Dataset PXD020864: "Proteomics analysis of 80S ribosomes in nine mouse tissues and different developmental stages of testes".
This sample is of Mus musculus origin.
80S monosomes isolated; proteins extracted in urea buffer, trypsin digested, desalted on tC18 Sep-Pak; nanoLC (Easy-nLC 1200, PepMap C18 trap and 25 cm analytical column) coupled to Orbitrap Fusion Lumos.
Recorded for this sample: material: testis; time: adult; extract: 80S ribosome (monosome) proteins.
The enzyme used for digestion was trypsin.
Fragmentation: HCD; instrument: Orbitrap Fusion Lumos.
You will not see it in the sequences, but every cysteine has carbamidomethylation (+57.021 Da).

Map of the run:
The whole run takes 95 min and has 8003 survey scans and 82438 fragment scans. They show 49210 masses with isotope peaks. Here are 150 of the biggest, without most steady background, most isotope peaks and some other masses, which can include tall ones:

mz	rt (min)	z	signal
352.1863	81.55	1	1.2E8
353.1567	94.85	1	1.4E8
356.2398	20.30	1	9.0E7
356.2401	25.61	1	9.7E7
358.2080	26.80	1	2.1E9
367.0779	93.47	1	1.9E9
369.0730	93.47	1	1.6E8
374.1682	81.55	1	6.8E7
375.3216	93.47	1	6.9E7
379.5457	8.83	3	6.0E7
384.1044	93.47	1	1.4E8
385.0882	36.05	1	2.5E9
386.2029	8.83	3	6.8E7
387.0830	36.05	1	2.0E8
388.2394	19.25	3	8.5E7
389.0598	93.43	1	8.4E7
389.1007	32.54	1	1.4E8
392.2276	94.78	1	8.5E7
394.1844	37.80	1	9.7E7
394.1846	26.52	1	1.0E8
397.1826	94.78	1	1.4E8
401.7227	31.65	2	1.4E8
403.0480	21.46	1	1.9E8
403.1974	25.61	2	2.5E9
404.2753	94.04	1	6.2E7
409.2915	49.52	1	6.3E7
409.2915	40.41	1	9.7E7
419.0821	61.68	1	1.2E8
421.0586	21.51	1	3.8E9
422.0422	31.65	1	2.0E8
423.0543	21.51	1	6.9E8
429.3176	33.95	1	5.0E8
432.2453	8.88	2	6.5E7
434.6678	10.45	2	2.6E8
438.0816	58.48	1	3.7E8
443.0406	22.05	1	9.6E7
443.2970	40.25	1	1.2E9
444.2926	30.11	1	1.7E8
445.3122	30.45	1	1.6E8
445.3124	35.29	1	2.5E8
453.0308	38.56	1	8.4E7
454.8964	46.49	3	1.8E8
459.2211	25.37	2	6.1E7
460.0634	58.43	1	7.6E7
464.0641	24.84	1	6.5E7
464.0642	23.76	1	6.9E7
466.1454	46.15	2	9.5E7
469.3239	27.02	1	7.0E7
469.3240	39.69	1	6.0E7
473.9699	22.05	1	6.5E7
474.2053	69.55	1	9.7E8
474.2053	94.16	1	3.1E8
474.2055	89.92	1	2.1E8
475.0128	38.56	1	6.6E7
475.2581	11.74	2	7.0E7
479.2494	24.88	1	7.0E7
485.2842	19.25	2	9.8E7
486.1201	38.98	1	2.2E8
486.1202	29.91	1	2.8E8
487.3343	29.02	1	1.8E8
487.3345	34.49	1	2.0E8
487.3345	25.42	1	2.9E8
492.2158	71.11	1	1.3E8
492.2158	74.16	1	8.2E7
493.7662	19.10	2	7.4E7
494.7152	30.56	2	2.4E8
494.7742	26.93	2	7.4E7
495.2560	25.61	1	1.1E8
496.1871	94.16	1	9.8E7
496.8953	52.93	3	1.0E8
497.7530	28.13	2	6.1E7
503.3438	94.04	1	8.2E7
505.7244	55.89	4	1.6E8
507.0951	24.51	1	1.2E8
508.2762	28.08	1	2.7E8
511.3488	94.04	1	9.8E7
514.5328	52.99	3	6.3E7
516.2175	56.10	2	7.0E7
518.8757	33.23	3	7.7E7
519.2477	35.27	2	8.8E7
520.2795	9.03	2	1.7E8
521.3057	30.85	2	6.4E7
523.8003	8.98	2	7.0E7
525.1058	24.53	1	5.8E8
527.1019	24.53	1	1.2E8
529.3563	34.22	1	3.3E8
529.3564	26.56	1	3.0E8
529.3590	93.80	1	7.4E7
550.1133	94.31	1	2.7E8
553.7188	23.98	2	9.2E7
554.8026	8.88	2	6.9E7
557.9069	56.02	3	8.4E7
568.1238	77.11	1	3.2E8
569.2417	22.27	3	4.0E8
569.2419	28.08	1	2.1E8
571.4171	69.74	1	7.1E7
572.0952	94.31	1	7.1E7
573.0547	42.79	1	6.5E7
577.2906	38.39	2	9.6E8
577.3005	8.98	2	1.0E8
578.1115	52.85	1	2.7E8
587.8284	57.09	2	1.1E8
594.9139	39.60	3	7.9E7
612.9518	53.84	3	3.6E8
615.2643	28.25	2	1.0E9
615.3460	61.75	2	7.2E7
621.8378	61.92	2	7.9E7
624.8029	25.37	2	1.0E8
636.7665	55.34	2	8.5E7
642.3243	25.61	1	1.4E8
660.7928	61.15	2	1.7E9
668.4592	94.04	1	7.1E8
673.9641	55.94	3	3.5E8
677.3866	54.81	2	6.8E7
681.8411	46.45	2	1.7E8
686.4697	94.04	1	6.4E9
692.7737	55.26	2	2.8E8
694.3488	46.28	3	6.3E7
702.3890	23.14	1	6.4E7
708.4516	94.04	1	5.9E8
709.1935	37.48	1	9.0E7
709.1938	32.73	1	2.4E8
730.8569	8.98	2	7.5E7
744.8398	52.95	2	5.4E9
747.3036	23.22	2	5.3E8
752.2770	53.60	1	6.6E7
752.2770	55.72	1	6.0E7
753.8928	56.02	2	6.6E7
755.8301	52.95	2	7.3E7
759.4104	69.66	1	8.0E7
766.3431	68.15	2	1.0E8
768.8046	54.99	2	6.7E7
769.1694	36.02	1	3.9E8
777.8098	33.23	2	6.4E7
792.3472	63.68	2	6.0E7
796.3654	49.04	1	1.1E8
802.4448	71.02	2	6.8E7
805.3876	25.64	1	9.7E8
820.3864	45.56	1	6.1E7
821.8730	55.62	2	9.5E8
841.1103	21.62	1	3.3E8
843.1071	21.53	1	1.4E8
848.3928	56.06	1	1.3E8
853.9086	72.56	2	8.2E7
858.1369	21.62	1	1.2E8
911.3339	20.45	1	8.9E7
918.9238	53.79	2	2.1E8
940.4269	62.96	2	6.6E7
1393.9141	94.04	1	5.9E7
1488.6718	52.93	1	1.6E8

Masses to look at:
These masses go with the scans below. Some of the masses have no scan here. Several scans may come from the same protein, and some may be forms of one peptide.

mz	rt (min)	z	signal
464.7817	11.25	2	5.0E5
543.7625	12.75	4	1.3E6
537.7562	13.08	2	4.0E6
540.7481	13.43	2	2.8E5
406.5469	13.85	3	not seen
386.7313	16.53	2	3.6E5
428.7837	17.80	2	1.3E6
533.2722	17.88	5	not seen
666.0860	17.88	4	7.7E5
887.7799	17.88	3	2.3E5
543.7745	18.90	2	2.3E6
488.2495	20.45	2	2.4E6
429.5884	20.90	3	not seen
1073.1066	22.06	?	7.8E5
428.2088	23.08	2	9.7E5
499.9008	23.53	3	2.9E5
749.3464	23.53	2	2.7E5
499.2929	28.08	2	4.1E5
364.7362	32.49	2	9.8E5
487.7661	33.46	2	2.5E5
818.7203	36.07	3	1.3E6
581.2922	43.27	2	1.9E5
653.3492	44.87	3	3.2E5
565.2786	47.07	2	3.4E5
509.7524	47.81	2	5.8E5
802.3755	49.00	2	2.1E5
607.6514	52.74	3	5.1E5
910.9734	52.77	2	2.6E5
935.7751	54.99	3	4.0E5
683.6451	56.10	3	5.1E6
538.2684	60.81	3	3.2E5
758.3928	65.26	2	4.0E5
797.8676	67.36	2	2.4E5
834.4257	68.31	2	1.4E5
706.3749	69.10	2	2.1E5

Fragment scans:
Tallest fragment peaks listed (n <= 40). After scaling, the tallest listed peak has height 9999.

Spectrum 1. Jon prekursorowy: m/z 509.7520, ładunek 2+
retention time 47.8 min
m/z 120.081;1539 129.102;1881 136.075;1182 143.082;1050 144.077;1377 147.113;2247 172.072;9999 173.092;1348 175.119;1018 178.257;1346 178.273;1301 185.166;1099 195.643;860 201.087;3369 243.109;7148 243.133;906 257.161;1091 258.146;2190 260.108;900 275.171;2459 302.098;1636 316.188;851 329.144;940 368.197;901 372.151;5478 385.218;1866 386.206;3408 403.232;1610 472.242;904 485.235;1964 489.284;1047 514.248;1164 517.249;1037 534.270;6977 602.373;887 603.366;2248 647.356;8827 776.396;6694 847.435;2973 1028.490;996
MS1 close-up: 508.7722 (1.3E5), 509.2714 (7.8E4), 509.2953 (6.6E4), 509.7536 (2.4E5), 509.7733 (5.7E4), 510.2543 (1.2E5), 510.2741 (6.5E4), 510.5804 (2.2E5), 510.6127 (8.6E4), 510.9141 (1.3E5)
Candidate: [Carbamyl]-GAAELMQQK (fairly high)
Peak assignments:
129.10: y1-H2O
143.08: internal AA
144.08: a2
147.11: y1
172.07: b2
173.09: internal AE-CO
201.09: internal AE
243.11: b3
243.13: internal EL
257.16: y2-H2O
258.15: y2-NH3
260.11: internal MQ
275.17: y2
372.15: b4
385.22: y3-H2O
386.21: y3-NH3
403.23: y3
485.24: b5
517.25: y4-NH3
534.27: y4
647.36: y5
776.40: y6
847.44: y7

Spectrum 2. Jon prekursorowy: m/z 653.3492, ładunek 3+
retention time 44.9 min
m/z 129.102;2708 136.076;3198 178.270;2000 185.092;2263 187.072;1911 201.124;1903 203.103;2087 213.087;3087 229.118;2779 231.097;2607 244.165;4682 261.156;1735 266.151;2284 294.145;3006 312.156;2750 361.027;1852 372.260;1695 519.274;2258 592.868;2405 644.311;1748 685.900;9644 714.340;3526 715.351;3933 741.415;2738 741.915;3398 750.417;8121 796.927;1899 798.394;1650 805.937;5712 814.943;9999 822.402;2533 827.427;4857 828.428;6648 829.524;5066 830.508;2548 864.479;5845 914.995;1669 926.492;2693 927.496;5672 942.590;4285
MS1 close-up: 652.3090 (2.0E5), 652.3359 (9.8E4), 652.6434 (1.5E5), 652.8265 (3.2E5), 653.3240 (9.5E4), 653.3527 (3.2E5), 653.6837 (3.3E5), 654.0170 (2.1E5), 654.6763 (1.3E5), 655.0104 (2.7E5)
Candidate: ETVEEGEEIISLEKKPK (high)
Peak assignments:
129.10: y1-H2O
187.07: internal EG
201.12: internal TV
203.10: a2
213.09: b2-H2O
229.12: internal VE
231.10: b2
244.17: y2
312.16: b3-H2O
372.26: y3
592.87: y10++
685.90: y12++
741.42: y13-H2O++
741.92: y13-NH3++
750.42: y13++
805.94: y14-H2O++
814.94: y14++
829.52: y7
864.48: y15++
915.00: y16++
942.59: y8

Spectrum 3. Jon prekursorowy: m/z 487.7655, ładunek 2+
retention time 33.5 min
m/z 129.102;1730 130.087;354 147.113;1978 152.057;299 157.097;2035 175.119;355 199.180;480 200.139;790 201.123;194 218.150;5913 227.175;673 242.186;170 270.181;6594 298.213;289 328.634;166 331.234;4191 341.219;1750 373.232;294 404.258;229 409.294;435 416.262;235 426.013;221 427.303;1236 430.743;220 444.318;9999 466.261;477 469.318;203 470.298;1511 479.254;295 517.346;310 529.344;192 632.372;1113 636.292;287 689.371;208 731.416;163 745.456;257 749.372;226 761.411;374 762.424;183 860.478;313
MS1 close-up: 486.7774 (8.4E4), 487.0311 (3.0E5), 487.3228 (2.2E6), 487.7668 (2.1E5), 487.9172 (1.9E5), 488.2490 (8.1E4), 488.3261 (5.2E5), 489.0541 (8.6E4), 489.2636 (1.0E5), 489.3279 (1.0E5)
Candidate: [Carbamyl]-ADIDLTKR (low)
Peak assignments:
175.12: y1
373.23: y6++
404.26: y3
430.74: y7++
479.25: precursor-NH3++
517.35: y4
632.37: y5
745.46: y6
860.48: y7

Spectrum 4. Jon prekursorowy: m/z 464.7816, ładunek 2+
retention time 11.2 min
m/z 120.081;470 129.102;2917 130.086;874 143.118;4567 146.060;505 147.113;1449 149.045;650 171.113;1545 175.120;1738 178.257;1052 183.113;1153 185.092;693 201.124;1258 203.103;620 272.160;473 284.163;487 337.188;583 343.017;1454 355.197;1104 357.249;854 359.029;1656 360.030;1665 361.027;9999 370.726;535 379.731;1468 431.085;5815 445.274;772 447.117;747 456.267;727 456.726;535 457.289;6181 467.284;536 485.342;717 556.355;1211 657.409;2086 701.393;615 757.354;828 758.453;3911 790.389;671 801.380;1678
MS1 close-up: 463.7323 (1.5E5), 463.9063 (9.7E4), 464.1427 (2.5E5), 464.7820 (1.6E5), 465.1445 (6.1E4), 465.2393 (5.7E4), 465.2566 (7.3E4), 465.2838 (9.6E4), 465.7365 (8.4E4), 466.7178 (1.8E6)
Candidate: GITTVPGKR (high)
Peak assignments:
143.12: a2
171.11: b2
175.12: y1
272.16: b3
355.20: b4-H2O
370.73: y7-H2O++
379.73: y7++
456.27: precursor-NH3++
457.29: y4
556.36: y5
657.41: y6
758.45: y7

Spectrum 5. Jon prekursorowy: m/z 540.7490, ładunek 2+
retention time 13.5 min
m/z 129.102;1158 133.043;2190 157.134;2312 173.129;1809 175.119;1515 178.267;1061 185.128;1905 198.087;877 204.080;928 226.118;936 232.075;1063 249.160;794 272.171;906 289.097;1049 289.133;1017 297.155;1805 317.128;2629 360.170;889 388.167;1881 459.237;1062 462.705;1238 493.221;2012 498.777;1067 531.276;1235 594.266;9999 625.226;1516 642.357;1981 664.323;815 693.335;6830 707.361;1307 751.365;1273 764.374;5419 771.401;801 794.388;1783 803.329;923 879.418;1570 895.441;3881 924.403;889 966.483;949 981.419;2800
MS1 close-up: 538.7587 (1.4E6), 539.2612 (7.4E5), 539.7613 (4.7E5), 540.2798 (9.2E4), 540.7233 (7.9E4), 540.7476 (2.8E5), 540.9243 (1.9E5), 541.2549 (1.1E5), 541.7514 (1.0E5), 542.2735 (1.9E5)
Candidate: VGCAVTSCAR (high)
Peak assignments:
129.10: a2
133.04: C(cam) immonium
175.12: y1
204.08: internal CA-CO
232.08: internal CA
289.10: internal GCA
289.13: a3
317.13: b3
360.17: a4
388.17: b4
462.71: y8++
493.22: y4
594.27: y5
693.34: y6
764.37: y7
924.40: y8
981.42: y9

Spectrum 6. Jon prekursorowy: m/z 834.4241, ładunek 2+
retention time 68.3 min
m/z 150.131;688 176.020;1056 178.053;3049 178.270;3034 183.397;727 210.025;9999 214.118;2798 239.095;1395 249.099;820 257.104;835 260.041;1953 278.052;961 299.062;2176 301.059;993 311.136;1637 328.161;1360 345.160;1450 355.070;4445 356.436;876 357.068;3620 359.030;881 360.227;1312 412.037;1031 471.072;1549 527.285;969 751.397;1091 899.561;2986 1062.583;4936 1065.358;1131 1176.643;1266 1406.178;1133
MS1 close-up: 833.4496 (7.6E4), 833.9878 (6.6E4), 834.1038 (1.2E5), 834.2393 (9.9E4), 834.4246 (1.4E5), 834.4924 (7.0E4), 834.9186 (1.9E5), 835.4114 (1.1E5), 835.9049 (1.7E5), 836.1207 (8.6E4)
Candidate: VNMFNPTLEAQYIK (fairly high)
Peak assignments:
214.12: b2
345.16: b3
751.40: y6
1062.58: y9
1176.64: y10

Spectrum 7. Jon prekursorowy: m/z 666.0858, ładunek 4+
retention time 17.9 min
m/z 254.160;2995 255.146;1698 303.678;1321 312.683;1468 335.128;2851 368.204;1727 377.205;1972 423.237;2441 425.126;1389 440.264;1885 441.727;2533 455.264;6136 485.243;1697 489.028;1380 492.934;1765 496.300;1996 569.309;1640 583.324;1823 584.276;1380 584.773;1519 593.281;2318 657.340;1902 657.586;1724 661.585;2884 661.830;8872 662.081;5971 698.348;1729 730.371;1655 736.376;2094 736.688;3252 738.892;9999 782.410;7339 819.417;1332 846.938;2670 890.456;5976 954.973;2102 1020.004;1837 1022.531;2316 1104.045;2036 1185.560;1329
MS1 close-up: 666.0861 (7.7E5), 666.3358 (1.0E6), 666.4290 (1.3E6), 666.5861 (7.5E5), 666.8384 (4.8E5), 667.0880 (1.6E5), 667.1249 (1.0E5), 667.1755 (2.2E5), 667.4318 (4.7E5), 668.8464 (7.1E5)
Candidate: RPNKQEESESPVDRPLTENPPNK (high)
Peak assignments:
254.16: b2
303.68: b5-H2O++
312.68: b5++
368.20: b3
377.21: b6++
441.73: b7++
455.26: y4
485.24: b8++
492.93: y13+++
496.30: b4
569.31: y5
583.32: y10++
584.28: b10-H2O++
584.77: b10-NH3++
593.28: b10++
661.59: precursor-H2O++++
661.83: precursor-NH3++++
662.08: precursor-NH3++++ isotope
698.35: y6
730.37: y13-NH3++
736.38: b6-NH3
738.89: y13++
782.41: y14++
846.94: y15++
890.46: y16++
954.97: y17++
1104.05: b19++
1185.56: b10

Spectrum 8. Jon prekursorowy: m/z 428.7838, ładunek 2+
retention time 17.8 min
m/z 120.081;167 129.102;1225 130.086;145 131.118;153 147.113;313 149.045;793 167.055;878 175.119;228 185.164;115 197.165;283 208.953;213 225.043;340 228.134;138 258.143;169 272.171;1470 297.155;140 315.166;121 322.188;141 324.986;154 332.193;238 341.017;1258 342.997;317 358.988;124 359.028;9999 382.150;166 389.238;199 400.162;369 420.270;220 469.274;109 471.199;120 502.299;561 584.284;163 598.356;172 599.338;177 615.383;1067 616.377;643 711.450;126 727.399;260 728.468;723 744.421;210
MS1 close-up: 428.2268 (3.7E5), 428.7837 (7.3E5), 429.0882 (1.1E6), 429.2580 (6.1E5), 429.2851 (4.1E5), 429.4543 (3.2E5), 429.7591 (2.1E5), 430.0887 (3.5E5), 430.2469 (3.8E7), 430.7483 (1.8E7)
Candidate: KLLGLGQK (high)
Peak assignments:
129.10: y1-H2O
130.09: y1-NH3
147.11: y1
258.14: y2-NH3
315.17: y3-NH3
332.19: y3
420.27: precursor-NH3++
502.30: y5
598.36: y6-NH3
615.38: y6
728.47: y7

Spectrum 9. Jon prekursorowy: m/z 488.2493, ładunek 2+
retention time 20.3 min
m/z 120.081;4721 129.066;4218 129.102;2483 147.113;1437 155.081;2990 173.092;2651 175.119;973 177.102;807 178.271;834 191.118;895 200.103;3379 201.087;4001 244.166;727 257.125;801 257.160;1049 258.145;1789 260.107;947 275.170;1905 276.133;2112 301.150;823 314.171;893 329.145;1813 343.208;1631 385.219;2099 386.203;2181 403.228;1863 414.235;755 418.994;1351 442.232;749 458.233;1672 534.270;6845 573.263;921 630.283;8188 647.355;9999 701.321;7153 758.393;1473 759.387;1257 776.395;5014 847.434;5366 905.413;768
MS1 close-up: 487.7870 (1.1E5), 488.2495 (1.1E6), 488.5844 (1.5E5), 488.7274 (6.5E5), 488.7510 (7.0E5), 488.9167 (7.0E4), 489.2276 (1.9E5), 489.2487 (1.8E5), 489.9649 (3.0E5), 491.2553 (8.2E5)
Compared with scan 1, this peptide measures about 43.01 Da lighter. Shared peaks include scan 1's y1, y2, y3, y4, y5, y6 and y7. Moved by the same mass: that scan's b2 to 129.07, b3 to 200.10, b4 to 329.15, b5 to 442.23.
Candidate: GAAELMQQK (high)
Peak assignments:
129.07: b2
129.10: y1-H2O
147.11: y1
173.09: internal AE-CO
200.10: b3
201.09: internal AE
257.13: internal QQ
257.16: y2-H2O
258.15: y2-NH3
260.11: internal MQ
275.17: y2
301.15: a4
314.17: internal AEL
329.15: b4
385.22: y3-H2O
386.20: y3-NH3
403.23: y3
414.24: a5
442.23: b5
534.27: y4
573.26: b6
647.36: y5
701.32: b7
758.39: y6-H2O
776.40: y6
847.43: y7

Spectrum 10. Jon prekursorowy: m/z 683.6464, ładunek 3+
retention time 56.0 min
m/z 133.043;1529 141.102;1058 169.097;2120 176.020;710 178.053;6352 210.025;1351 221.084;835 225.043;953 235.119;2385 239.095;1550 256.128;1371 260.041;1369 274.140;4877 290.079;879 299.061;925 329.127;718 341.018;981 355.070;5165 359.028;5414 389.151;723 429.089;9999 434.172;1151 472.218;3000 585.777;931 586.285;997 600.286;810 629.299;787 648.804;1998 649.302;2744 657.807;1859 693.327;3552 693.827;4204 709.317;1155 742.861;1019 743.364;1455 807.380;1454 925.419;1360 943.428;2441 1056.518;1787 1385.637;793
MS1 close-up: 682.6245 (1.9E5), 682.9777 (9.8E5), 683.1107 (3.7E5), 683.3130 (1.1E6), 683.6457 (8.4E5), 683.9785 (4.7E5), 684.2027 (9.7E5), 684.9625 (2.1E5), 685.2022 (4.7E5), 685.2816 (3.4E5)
Candidate: HPHDIIDDINSWCSGVPS (fairly high)
Peak assignments:
133.04: C(cam) immonium
235.12: b2
472.22: b8++
585.78: b10++
600.29: b5
629.30: b11++
925.42: b8-H2O
943.43: b8
1056.52: b9

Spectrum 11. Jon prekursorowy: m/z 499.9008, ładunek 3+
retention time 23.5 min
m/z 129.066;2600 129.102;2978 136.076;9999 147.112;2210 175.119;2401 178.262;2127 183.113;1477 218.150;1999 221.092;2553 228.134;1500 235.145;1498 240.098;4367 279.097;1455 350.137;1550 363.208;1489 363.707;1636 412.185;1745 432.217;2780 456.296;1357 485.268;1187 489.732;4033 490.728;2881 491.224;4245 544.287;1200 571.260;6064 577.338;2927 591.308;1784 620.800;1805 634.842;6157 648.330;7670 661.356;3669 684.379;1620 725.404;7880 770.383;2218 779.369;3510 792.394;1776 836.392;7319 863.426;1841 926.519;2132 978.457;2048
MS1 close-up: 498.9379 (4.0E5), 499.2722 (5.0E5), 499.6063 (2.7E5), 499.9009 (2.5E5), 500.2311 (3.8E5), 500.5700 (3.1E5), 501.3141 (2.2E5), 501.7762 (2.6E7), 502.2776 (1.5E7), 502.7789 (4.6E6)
Candidate: EQVYDAMGEKEAK (high)
Peak assignments:
129.10: y1-H2O
136.08: Y immonium
147.11: y1
218.15: y2
240.10: b2-H2O
350.14: internal YDA
432.22: y8++
489.73: y9++
571.26: y10++
620.80: y11++
661.36: y6
792.39: y7
863.43: y8
978.46: y9
Likely co-fragmented peptide: YGMGTSVER [z=2] - y1 175.12, b2 221.09, y5 591.31, y6 648.33, y7 779.37, y8 836.39

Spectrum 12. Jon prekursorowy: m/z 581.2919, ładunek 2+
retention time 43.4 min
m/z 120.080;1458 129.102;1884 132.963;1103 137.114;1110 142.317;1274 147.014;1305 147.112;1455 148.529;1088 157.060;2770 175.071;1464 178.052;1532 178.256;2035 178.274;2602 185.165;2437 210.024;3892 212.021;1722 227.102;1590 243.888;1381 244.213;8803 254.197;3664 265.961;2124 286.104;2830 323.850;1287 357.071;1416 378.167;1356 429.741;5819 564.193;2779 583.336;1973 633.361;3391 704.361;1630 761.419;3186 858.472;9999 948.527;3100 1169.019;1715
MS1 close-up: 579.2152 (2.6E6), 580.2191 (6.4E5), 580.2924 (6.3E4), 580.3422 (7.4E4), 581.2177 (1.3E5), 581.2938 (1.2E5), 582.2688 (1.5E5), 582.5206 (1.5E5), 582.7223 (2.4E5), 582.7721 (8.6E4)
Candidate: SSEPGAPEIFK (high)
Peak assignments:
120.08: F immonium
129.10: y1-H2O
147.11: y1
157.06: b2-H2O
175.07: b2
286.10: b3-H2O
429.74: y8++
633.36: y5
761.42: y7
858.47: y8

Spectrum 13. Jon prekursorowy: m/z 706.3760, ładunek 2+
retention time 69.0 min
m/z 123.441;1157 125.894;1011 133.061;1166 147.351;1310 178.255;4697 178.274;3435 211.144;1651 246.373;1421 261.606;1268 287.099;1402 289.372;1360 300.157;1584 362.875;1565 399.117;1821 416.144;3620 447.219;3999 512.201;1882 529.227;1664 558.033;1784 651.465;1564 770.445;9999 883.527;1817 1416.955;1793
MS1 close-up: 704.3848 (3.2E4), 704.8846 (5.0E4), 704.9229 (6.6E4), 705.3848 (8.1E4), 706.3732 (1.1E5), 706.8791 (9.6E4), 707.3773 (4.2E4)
Candidate: DNGELLPILKGEN (high)
Peak assignments:
133.06: y1
211.14: internal LP
287.10: b3
300.16: internal GEL
399.12: b4-NH3
416.14: b4
447.22: y4
512.20: b5-NH3
529.23: b5
770.45: y7
883.53: y8

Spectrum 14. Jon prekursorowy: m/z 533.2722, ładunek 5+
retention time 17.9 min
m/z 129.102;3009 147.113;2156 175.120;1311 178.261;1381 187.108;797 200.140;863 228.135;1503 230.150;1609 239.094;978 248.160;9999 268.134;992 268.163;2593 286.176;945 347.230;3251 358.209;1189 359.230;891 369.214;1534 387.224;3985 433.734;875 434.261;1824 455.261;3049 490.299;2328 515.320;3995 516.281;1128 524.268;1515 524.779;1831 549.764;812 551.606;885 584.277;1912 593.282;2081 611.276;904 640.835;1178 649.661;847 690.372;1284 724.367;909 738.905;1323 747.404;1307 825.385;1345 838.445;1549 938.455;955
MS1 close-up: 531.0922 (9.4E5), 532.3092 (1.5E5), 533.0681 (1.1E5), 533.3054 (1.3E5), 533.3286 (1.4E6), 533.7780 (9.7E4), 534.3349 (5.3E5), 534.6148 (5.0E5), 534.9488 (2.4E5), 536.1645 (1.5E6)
Candidate: RPNKQEESESPVDRPLTENPPNK with an M+1 precursor (fairly high)
Peak assignments:
129.10: y1-H2O
147.11: y1
228.14: y4++
358.21: y3
455.26: y4
549.76: b9++
551.61: b14+++
584.28: b10-H2O++
593.28: b10++
640.84: y11++
690.37: y12++
738.91: y13++

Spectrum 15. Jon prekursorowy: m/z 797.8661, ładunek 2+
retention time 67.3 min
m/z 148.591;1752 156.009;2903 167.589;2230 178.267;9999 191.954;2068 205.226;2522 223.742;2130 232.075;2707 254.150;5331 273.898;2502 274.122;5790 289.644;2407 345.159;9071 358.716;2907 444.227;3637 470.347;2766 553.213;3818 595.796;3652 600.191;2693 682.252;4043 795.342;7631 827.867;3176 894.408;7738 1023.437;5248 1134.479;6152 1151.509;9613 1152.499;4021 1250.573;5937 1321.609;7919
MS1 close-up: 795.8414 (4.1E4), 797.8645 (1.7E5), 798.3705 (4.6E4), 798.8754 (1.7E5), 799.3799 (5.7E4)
Candidate: ICAVQEVIEDCMK (high)
Peak assignments:
232.08: internal CA
274.12: b2
345.16: b3
444.23: b4
553.21: y4
682.25: y5
795.34: y6
894.41: y7
1023.44: y8
1134.48: y9-NH3
1151.51: y9
1250.57: y10
1321.61: y11

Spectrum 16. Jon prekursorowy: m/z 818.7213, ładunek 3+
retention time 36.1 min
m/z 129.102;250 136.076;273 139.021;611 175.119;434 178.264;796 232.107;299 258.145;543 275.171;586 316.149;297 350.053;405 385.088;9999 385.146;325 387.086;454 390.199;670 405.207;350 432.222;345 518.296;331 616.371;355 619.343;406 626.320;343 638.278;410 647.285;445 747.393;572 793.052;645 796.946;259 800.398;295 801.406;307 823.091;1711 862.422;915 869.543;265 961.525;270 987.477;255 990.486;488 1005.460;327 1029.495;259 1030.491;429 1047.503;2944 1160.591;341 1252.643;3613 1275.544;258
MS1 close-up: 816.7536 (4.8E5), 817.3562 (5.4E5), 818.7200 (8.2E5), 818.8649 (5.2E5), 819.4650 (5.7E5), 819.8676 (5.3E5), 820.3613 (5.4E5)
Candidate: M[Oxidation]TQEKLEESNSIGQDQTLTER with an M+1 precursor (high)
Peak assignments:
175.12: y1
258.15: internal SIG
405.21: y3
518.30: y4
619.34: y5
638.28: b11-H2O++
647.29: b11++
747.39: y6
862.42: y7
990.49: y8
1005.46: b8
1029.50: y9-H2O
1030.49: y9-NH3
1047.50: y9
1160.59: y10
1275.54: b11-H2O

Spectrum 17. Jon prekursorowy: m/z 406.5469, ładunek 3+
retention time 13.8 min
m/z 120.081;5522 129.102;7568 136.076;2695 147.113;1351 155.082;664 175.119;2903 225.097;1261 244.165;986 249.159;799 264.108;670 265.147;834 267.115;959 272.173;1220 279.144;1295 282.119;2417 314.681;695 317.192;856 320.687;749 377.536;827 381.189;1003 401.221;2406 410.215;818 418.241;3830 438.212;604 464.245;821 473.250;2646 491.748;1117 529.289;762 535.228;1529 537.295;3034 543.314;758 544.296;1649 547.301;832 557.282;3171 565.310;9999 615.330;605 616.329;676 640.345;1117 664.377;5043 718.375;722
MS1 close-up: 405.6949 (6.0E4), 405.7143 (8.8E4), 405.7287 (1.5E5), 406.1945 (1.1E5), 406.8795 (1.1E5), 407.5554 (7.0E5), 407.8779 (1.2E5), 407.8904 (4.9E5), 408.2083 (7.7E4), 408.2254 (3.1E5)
Candidate: SHFKVEEVSR (fairly high)
Peak assignments:
120.08: F immonium
175.12: y1
225.10: b2
377.54: y9+++
557.28: y9-NH3++
718.38: y6

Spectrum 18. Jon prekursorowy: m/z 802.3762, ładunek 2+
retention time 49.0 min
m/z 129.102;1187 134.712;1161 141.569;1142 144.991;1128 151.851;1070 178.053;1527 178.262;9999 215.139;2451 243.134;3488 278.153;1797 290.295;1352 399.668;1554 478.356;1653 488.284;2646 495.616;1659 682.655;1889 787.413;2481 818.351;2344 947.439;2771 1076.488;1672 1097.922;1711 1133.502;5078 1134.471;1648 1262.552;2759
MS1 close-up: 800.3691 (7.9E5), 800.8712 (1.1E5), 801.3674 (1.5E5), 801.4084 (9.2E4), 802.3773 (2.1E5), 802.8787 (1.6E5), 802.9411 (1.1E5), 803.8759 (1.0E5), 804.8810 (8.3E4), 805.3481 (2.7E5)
Candidate: ELVEGECGGANPLMK (high)
Peak assignments:
129.10: y1-H2O
215.14: a2
243.13: b2
278.15: y2
488.28: y4
787.41: y8
947.44: y9
1076.49: y10
1133.50: y11
1262.55: y12

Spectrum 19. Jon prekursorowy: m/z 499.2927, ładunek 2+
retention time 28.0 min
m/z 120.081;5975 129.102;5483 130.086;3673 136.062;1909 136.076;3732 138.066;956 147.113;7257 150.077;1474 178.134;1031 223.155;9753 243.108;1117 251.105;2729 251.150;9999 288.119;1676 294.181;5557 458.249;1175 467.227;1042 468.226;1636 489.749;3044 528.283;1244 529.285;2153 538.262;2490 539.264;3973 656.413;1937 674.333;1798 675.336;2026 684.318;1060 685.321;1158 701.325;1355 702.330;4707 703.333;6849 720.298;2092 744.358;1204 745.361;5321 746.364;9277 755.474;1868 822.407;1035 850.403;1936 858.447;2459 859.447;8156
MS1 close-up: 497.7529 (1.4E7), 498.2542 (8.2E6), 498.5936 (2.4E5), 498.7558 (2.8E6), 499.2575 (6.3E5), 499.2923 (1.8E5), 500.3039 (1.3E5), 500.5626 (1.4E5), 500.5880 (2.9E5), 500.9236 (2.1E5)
Candidate: NQVATLPVR (fairly high)
Peak assignments:
243.11: b2
656.41: y6
755.47: y7
Likely co-fragmented peptide: HLTDAYFK [z=2] - y1 147.11, b2 251.15, y2 294.18, b4 467.23, y4 528.28, b5 538.26, b6 701.33, y6 744.36

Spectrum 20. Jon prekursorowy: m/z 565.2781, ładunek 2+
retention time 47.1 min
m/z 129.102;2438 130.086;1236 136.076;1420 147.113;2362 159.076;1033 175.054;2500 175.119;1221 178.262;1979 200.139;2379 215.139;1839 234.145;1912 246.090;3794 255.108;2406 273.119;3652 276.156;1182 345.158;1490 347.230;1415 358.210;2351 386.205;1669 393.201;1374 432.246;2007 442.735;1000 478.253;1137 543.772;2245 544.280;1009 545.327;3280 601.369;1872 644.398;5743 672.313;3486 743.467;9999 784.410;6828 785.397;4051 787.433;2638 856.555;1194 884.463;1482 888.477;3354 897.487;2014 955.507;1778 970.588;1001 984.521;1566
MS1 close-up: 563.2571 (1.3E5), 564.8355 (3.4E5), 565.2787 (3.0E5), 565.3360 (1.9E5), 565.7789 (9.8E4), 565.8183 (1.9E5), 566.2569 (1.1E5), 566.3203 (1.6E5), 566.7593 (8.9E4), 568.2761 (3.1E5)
Candidate: [Carbamyl]-MAVLHEQMK (fairly high)
Peak assignments:
129.10: y1-H2O
130.09: y1-NH3
147.11: y1
175.05: b1
246.09: b2
345.16: b3
393.20: y6++
442.74: y7++
478.25: y8++
672.31: y5
785.40: y6
884.46: y7
955.51: y8

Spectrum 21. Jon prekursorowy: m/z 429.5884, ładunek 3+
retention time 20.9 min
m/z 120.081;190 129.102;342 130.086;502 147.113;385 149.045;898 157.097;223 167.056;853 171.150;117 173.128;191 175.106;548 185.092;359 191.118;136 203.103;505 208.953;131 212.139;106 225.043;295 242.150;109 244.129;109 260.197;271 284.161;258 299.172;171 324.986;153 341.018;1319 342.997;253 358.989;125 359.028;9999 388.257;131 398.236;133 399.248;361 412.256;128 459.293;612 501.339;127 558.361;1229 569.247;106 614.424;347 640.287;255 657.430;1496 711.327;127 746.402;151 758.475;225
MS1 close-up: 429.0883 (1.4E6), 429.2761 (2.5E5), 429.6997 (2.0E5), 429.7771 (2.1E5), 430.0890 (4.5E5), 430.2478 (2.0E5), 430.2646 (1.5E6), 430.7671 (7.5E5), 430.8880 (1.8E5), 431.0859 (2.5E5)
Candidate: AVGTQALSGAGLLK with an M+1 precursor (medium)
Peak assignments:
129.10: y1-H2O
130.09: y1-NH3
147.11: y1
260.20: y2
501.34: y5
558.36: y6
758.48: y8

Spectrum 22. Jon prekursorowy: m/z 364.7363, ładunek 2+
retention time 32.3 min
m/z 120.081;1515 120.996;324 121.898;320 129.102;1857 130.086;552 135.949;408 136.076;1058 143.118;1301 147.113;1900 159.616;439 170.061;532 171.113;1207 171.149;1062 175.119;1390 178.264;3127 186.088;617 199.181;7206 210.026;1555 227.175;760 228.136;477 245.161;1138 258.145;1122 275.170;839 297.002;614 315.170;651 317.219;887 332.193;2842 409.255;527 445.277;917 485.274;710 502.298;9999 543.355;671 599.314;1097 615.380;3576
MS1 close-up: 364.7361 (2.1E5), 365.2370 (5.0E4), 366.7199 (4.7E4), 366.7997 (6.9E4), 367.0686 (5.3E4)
Against scan 8, this peptide measures about 128.09 Da lighter. The peaks in common include that scan's y1, y3, y5 and y6.
Candidate: LLGLGQK (high)
Peak assignments:
129.10: y1-H2O
130.09: y1-NH3
143.12: internal LG-CO
147.11: y1
171.11: internal LG
186.09: internal GQ
199.18: a2
227.18: b2
228.14: internal GLG
258.15: y2-NH3
275.17: y2
315.17: y3-NH3
332.19: y3
445.28: y4
485.27: y5-NH3
502.30: y5
615.38: y6

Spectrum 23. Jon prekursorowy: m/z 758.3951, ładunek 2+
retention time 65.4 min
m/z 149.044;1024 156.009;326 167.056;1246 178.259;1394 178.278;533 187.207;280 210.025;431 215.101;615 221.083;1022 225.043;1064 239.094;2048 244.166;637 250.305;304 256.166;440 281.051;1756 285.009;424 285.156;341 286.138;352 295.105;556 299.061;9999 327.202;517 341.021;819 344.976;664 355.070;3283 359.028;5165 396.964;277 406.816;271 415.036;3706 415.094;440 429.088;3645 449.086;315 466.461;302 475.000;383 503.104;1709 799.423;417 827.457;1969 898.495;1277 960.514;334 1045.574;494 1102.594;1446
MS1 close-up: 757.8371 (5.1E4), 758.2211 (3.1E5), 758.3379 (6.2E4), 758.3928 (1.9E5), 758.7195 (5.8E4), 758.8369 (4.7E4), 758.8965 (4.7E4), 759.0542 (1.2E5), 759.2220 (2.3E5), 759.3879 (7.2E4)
Candidate: VDAQGFAPEDLVVR (fairly high)
Peak assignments:
215.10: b2
286.14: b3
827.46: y7
898.50: y8
1045.57: y9
1102.59: y10

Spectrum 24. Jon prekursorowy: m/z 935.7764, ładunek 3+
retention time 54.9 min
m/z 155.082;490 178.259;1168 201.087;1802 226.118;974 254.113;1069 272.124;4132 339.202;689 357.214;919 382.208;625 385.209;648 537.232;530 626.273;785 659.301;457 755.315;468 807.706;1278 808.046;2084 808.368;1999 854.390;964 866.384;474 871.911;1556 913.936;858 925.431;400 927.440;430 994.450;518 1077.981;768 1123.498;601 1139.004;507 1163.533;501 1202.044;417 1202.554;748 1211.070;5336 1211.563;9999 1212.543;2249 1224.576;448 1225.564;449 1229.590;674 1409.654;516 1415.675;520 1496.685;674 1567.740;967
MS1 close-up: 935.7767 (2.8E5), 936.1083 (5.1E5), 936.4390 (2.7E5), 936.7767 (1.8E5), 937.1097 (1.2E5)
Candidate: EAAIPGLNEDEVASGKTEQESLCTEK (fairly high)
Peak assignments:
201.09: b2
254.11: b3-H2O
272.12: b3
339.20: internal AIPG
357.21: a4
382.21: internal PGLN
385.21: b4
537.23: y4
626.27: internal PGLNED
866.38: y7
994.45: y8
1123.50: y9
1202.04: y22-H2O++
1202.55: y22-NH3++
1211.07: y22++
1211.56: y22++ isotope
1409.65: y12
1496.69: y13
1567.74: y14

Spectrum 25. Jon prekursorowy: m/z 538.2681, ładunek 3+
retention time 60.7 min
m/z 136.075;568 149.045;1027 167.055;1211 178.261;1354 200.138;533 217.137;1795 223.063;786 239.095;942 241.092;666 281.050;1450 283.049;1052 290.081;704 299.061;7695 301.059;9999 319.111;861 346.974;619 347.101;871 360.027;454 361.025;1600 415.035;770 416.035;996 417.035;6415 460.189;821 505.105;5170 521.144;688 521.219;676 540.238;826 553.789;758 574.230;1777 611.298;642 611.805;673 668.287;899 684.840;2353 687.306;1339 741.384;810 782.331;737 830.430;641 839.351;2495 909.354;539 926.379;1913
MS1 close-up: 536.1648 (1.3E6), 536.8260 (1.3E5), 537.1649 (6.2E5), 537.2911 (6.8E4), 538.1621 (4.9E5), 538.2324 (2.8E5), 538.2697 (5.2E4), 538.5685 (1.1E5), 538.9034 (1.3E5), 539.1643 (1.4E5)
Candidate: MLFDYLADKHGFR (fairly high)
Peak assignments:
136.08: Y immonium
217.14: a2
553.79: y9++
684.84: y11++
741.38: y12++
830.43: y7

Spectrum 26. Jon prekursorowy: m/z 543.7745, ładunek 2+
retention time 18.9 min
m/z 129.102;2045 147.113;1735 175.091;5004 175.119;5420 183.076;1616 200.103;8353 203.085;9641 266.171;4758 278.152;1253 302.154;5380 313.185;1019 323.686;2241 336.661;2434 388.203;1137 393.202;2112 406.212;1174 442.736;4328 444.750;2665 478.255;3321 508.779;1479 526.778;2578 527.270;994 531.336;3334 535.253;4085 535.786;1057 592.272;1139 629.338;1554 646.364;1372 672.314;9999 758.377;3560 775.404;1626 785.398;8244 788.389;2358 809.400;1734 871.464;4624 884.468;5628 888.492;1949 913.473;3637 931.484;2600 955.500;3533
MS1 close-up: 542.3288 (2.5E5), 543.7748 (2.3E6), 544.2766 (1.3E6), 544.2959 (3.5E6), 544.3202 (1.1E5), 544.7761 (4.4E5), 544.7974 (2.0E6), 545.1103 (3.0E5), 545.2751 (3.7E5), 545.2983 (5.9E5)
Compared with scan 20, this peptide measures about 43.01 Da lighter. Recurring here: scan 20's y1, y5, y6, y6++, y7, y7++, y8 and y8++. Moved by the same mass: scan 20's b2 to 203.09, b3 to 302.15.
Candidate: MAVLHEQMK (high)
Peak assignments:
129.10: y1-H2O
147.11: y1
175.09: a2
203.09: b2
278.15: y2
302.15: b3
336.66: y5++
388.20: y3-H2O
393.20: y6++
406.21: y3
442.74: y7++
478.26: y8++
535.25: y4
672.31: y5
785.40: y6
809.40: b7
884.47: y7
955.50: y8
Likely co-fragmented peptide: AQIEDSLRR [z=2] - y1 175.12, b2 200.10, b3 313.19, y4 531.34, y5 646.36, y6 775.40, y7 888.49, b8 913.47

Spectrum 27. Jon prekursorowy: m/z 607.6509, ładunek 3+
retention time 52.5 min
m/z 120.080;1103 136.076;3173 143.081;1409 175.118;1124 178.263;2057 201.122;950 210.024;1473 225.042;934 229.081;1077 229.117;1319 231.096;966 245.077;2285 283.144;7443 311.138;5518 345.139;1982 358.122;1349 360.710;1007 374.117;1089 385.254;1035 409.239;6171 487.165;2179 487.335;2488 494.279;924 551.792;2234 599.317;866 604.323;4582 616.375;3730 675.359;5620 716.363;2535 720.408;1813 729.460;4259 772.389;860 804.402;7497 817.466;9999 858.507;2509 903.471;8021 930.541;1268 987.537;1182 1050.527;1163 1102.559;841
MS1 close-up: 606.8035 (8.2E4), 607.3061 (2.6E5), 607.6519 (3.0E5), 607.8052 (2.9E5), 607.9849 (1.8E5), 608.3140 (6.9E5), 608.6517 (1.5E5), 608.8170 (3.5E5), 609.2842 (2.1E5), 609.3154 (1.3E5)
Candidate: AASDIAMTELPPTHPIR with an M+1 precursor (fairly high)
Peak assignments:
143.08: b2
175.12: y1
345.14: b4
360.71: y6++
385.25: y3
409.24: y7++
720.41: y6
817.47: y7
930.54: y8
Likely co-fragmented peptide: YFVEAGAMAVR [z=2] - b2 311.14, y6 604.32, y7 675.36, y8 804.40, y9 903.47

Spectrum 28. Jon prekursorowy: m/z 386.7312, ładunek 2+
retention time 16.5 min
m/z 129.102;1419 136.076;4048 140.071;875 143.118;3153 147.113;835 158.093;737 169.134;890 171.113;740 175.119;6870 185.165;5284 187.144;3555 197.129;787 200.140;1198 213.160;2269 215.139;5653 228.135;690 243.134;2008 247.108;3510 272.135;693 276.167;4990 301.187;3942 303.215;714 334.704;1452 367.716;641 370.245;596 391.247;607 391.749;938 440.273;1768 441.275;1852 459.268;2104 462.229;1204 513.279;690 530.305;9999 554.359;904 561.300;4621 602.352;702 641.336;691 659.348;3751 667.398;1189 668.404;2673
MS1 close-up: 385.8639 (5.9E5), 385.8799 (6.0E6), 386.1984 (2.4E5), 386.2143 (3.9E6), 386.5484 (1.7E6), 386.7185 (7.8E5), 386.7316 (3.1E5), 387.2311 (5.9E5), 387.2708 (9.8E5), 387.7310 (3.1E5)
Compared with scan 4, this peptide measures about 156.10 Da lighter. Recurring here: that scan's b2. Moved by the same mass: scan 4's y4 to 301.19 (y3 here), y7 to 602.35 (y6 here).
Candidate: GITTVPGK (fairly high)
Peak assignments:
129.10: y1-H2O
143.12: a2
147.11: y1
171.11: b2
301.19: y3
602.35: y6

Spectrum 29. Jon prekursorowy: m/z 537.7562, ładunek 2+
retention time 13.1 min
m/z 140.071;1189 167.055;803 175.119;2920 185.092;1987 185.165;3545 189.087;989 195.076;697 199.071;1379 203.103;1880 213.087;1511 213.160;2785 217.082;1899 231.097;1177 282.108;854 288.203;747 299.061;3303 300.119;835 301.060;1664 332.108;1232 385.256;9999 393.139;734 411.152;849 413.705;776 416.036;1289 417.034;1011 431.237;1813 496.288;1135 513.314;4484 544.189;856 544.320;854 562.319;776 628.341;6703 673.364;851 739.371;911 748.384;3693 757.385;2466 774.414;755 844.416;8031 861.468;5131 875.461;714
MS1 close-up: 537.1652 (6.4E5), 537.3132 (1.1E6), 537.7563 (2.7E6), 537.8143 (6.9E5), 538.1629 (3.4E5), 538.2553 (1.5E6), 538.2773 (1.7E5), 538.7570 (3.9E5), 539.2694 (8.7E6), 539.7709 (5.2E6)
Candidate: ETSEDQPIR (high)
Peak assignments:
175.12: y1
189.09: internal TS
199.07: internal SE-H2O
203.10: a2
213.09: b2-H2O
217.08: internal SE
231.10: b2
288.20: y2
300.12: b3-H2O
332.11: internal SED
385.26: y3
413.71: y7-H2O++
496.29: y4-NH3
513.31: y4
544.19: b5-H2O
628.34: y5
739.37: y6-H2O
757.39: y6
844.42: y7

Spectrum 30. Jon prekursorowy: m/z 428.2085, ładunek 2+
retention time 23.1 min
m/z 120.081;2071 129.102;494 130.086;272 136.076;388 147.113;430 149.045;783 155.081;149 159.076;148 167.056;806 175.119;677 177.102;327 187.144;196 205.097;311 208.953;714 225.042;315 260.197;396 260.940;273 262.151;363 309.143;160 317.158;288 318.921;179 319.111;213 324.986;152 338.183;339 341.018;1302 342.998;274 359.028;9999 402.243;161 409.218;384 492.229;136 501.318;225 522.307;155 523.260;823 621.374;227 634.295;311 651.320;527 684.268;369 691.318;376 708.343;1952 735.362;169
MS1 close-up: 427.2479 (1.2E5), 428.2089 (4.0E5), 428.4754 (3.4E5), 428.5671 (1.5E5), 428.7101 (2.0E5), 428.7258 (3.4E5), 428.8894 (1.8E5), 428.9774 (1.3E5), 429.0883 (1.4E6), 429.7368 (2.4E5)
Candidate: FGQNFSR (high)
Peak assignments:
120.08: F immonium
175.12: y1
177.10: a2
205.10: b2
262.15: y2
317.16: y5-H2O++
409.22: y3
523.26: y4
634.30: y5-NH3
651.32: y5
691.32: y6-NH3
708.34: y6

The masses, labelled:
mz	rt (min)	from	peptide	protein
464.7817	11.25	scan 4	GITTVPGKR	Lypd10
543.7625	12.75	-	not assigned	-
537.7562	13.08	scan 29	ETSEDQPIR	Nasp
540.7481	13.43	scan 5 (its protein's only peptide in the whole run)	VGCAVTSCAR	Glipr1l2 (rests on one peptide)
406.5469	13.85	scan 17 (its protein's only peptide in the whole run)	SHFKVEEVSR	Ankrd48 (rests on one peptide)
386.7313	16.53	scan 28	GITTVPGK	Lypd10
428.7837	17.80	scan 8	KLLGLGQK	Nasp
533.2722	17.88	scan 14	RPNKQEESESPVDRPLTENPPNK with an M+1 precursor	Srpk1
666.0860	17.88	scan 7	RPNKQEESESPVDRPLTENPPNK	Srpk1
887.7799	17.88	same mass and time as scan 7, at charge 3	RPNKQEESESPVDRPLTENPPNK	Srpk1
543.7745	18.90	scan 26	MAVLHEQMK	Nasp
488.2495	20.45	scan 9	GAAELMQQK	Bhmt
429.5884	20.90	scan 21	AVGTQALSGAGLLK with an M+1 precursor (uncertain)	Snx1, if the peptide is right
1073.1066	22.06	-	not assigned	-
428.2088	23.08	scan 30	FGQNFSR	Lypd10
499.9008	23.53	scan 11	EQVYDAMGEKEAK	Nasp
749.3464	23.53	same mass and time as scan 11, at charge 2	EQVYDAMGEKEAK	Nasp
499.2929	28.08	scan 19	NQVATLPVR	Hspb9
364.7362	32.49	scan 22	LLGLGQK	Nasp
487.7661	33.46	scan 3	[Carbamyl]-ADIDLTKR (only a guess)	Rps18 (or a close relative), if the peptide is right
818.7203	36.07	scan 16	M[Oxidation]TQEKLEESNSIGQDQTLTER with an M+1 precursor	Srpk1
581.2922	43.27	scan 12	SSEPGAPEIFK	Dnajb13
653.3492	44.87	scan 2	ETVEEGEEIISLEKKPK	Nasp
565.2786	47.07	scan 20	[Carbamyl]-MAVLHEQMK	Nasp
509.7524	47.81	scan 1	[Carbamyl]-GAAELMQQK	Bhmt
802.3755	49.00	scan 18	ELVEGECGGANPLMK	Pex5
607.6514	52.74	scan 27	AASDIAMTELPPTHPIR with an M+1 precursor	Ywhae
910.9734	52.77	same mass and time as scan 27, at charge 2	AASDIAMTELPPTHPIR with an M+1 precursor	Ywhae
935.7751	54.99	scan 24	EAAIPGLNEDEVASGKTEQESLCTEK	Nasp
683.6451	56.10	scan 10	HPHDIIDDINSWCSGVPS	a variant or close relative of Rpl12
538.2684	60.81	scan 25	MLFDYLADKHGFR	Eif3e
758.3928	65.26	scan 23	VDAQGFAPEDLVVR	Hspb9
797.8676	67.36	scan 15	ICAVQEVIEDCMK	Bag5
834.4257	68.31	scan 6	VNMFNPTLEAQYIK	Mfge8
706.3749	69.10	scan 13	DNGELLPILKGEN	Glrx3

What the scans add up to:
- Scans 2, 8, 11, 20, 22, 24, 26 and 29: 7 peptides of Nuclear autoantigenic sperm protein (Nasp, Q99MD9). These scans cover residues 45-52, 145-157, 214-239, 255-280 and 604-612 of its 773 residues.
- Scans 4, 28 and 30: 3 peptides of Ly6/PLAUR domain containing 10 (Lypd10, Q810N3). These scans cover residues 34-40 and 81-89 of its 246 residues.
- Scans 7, 14 and 16: 2 peptides of SRSF protein kinase 1 (Srpk1, O70551). These scans cover residues 302-345 of its 648 residues.
- Scans 19 and 23: 2 peptides of Heat shock protein beta-9 (Hspb9, Q9DAM3). These scans cover residues 33-41 and 61-74 of its 168 residues.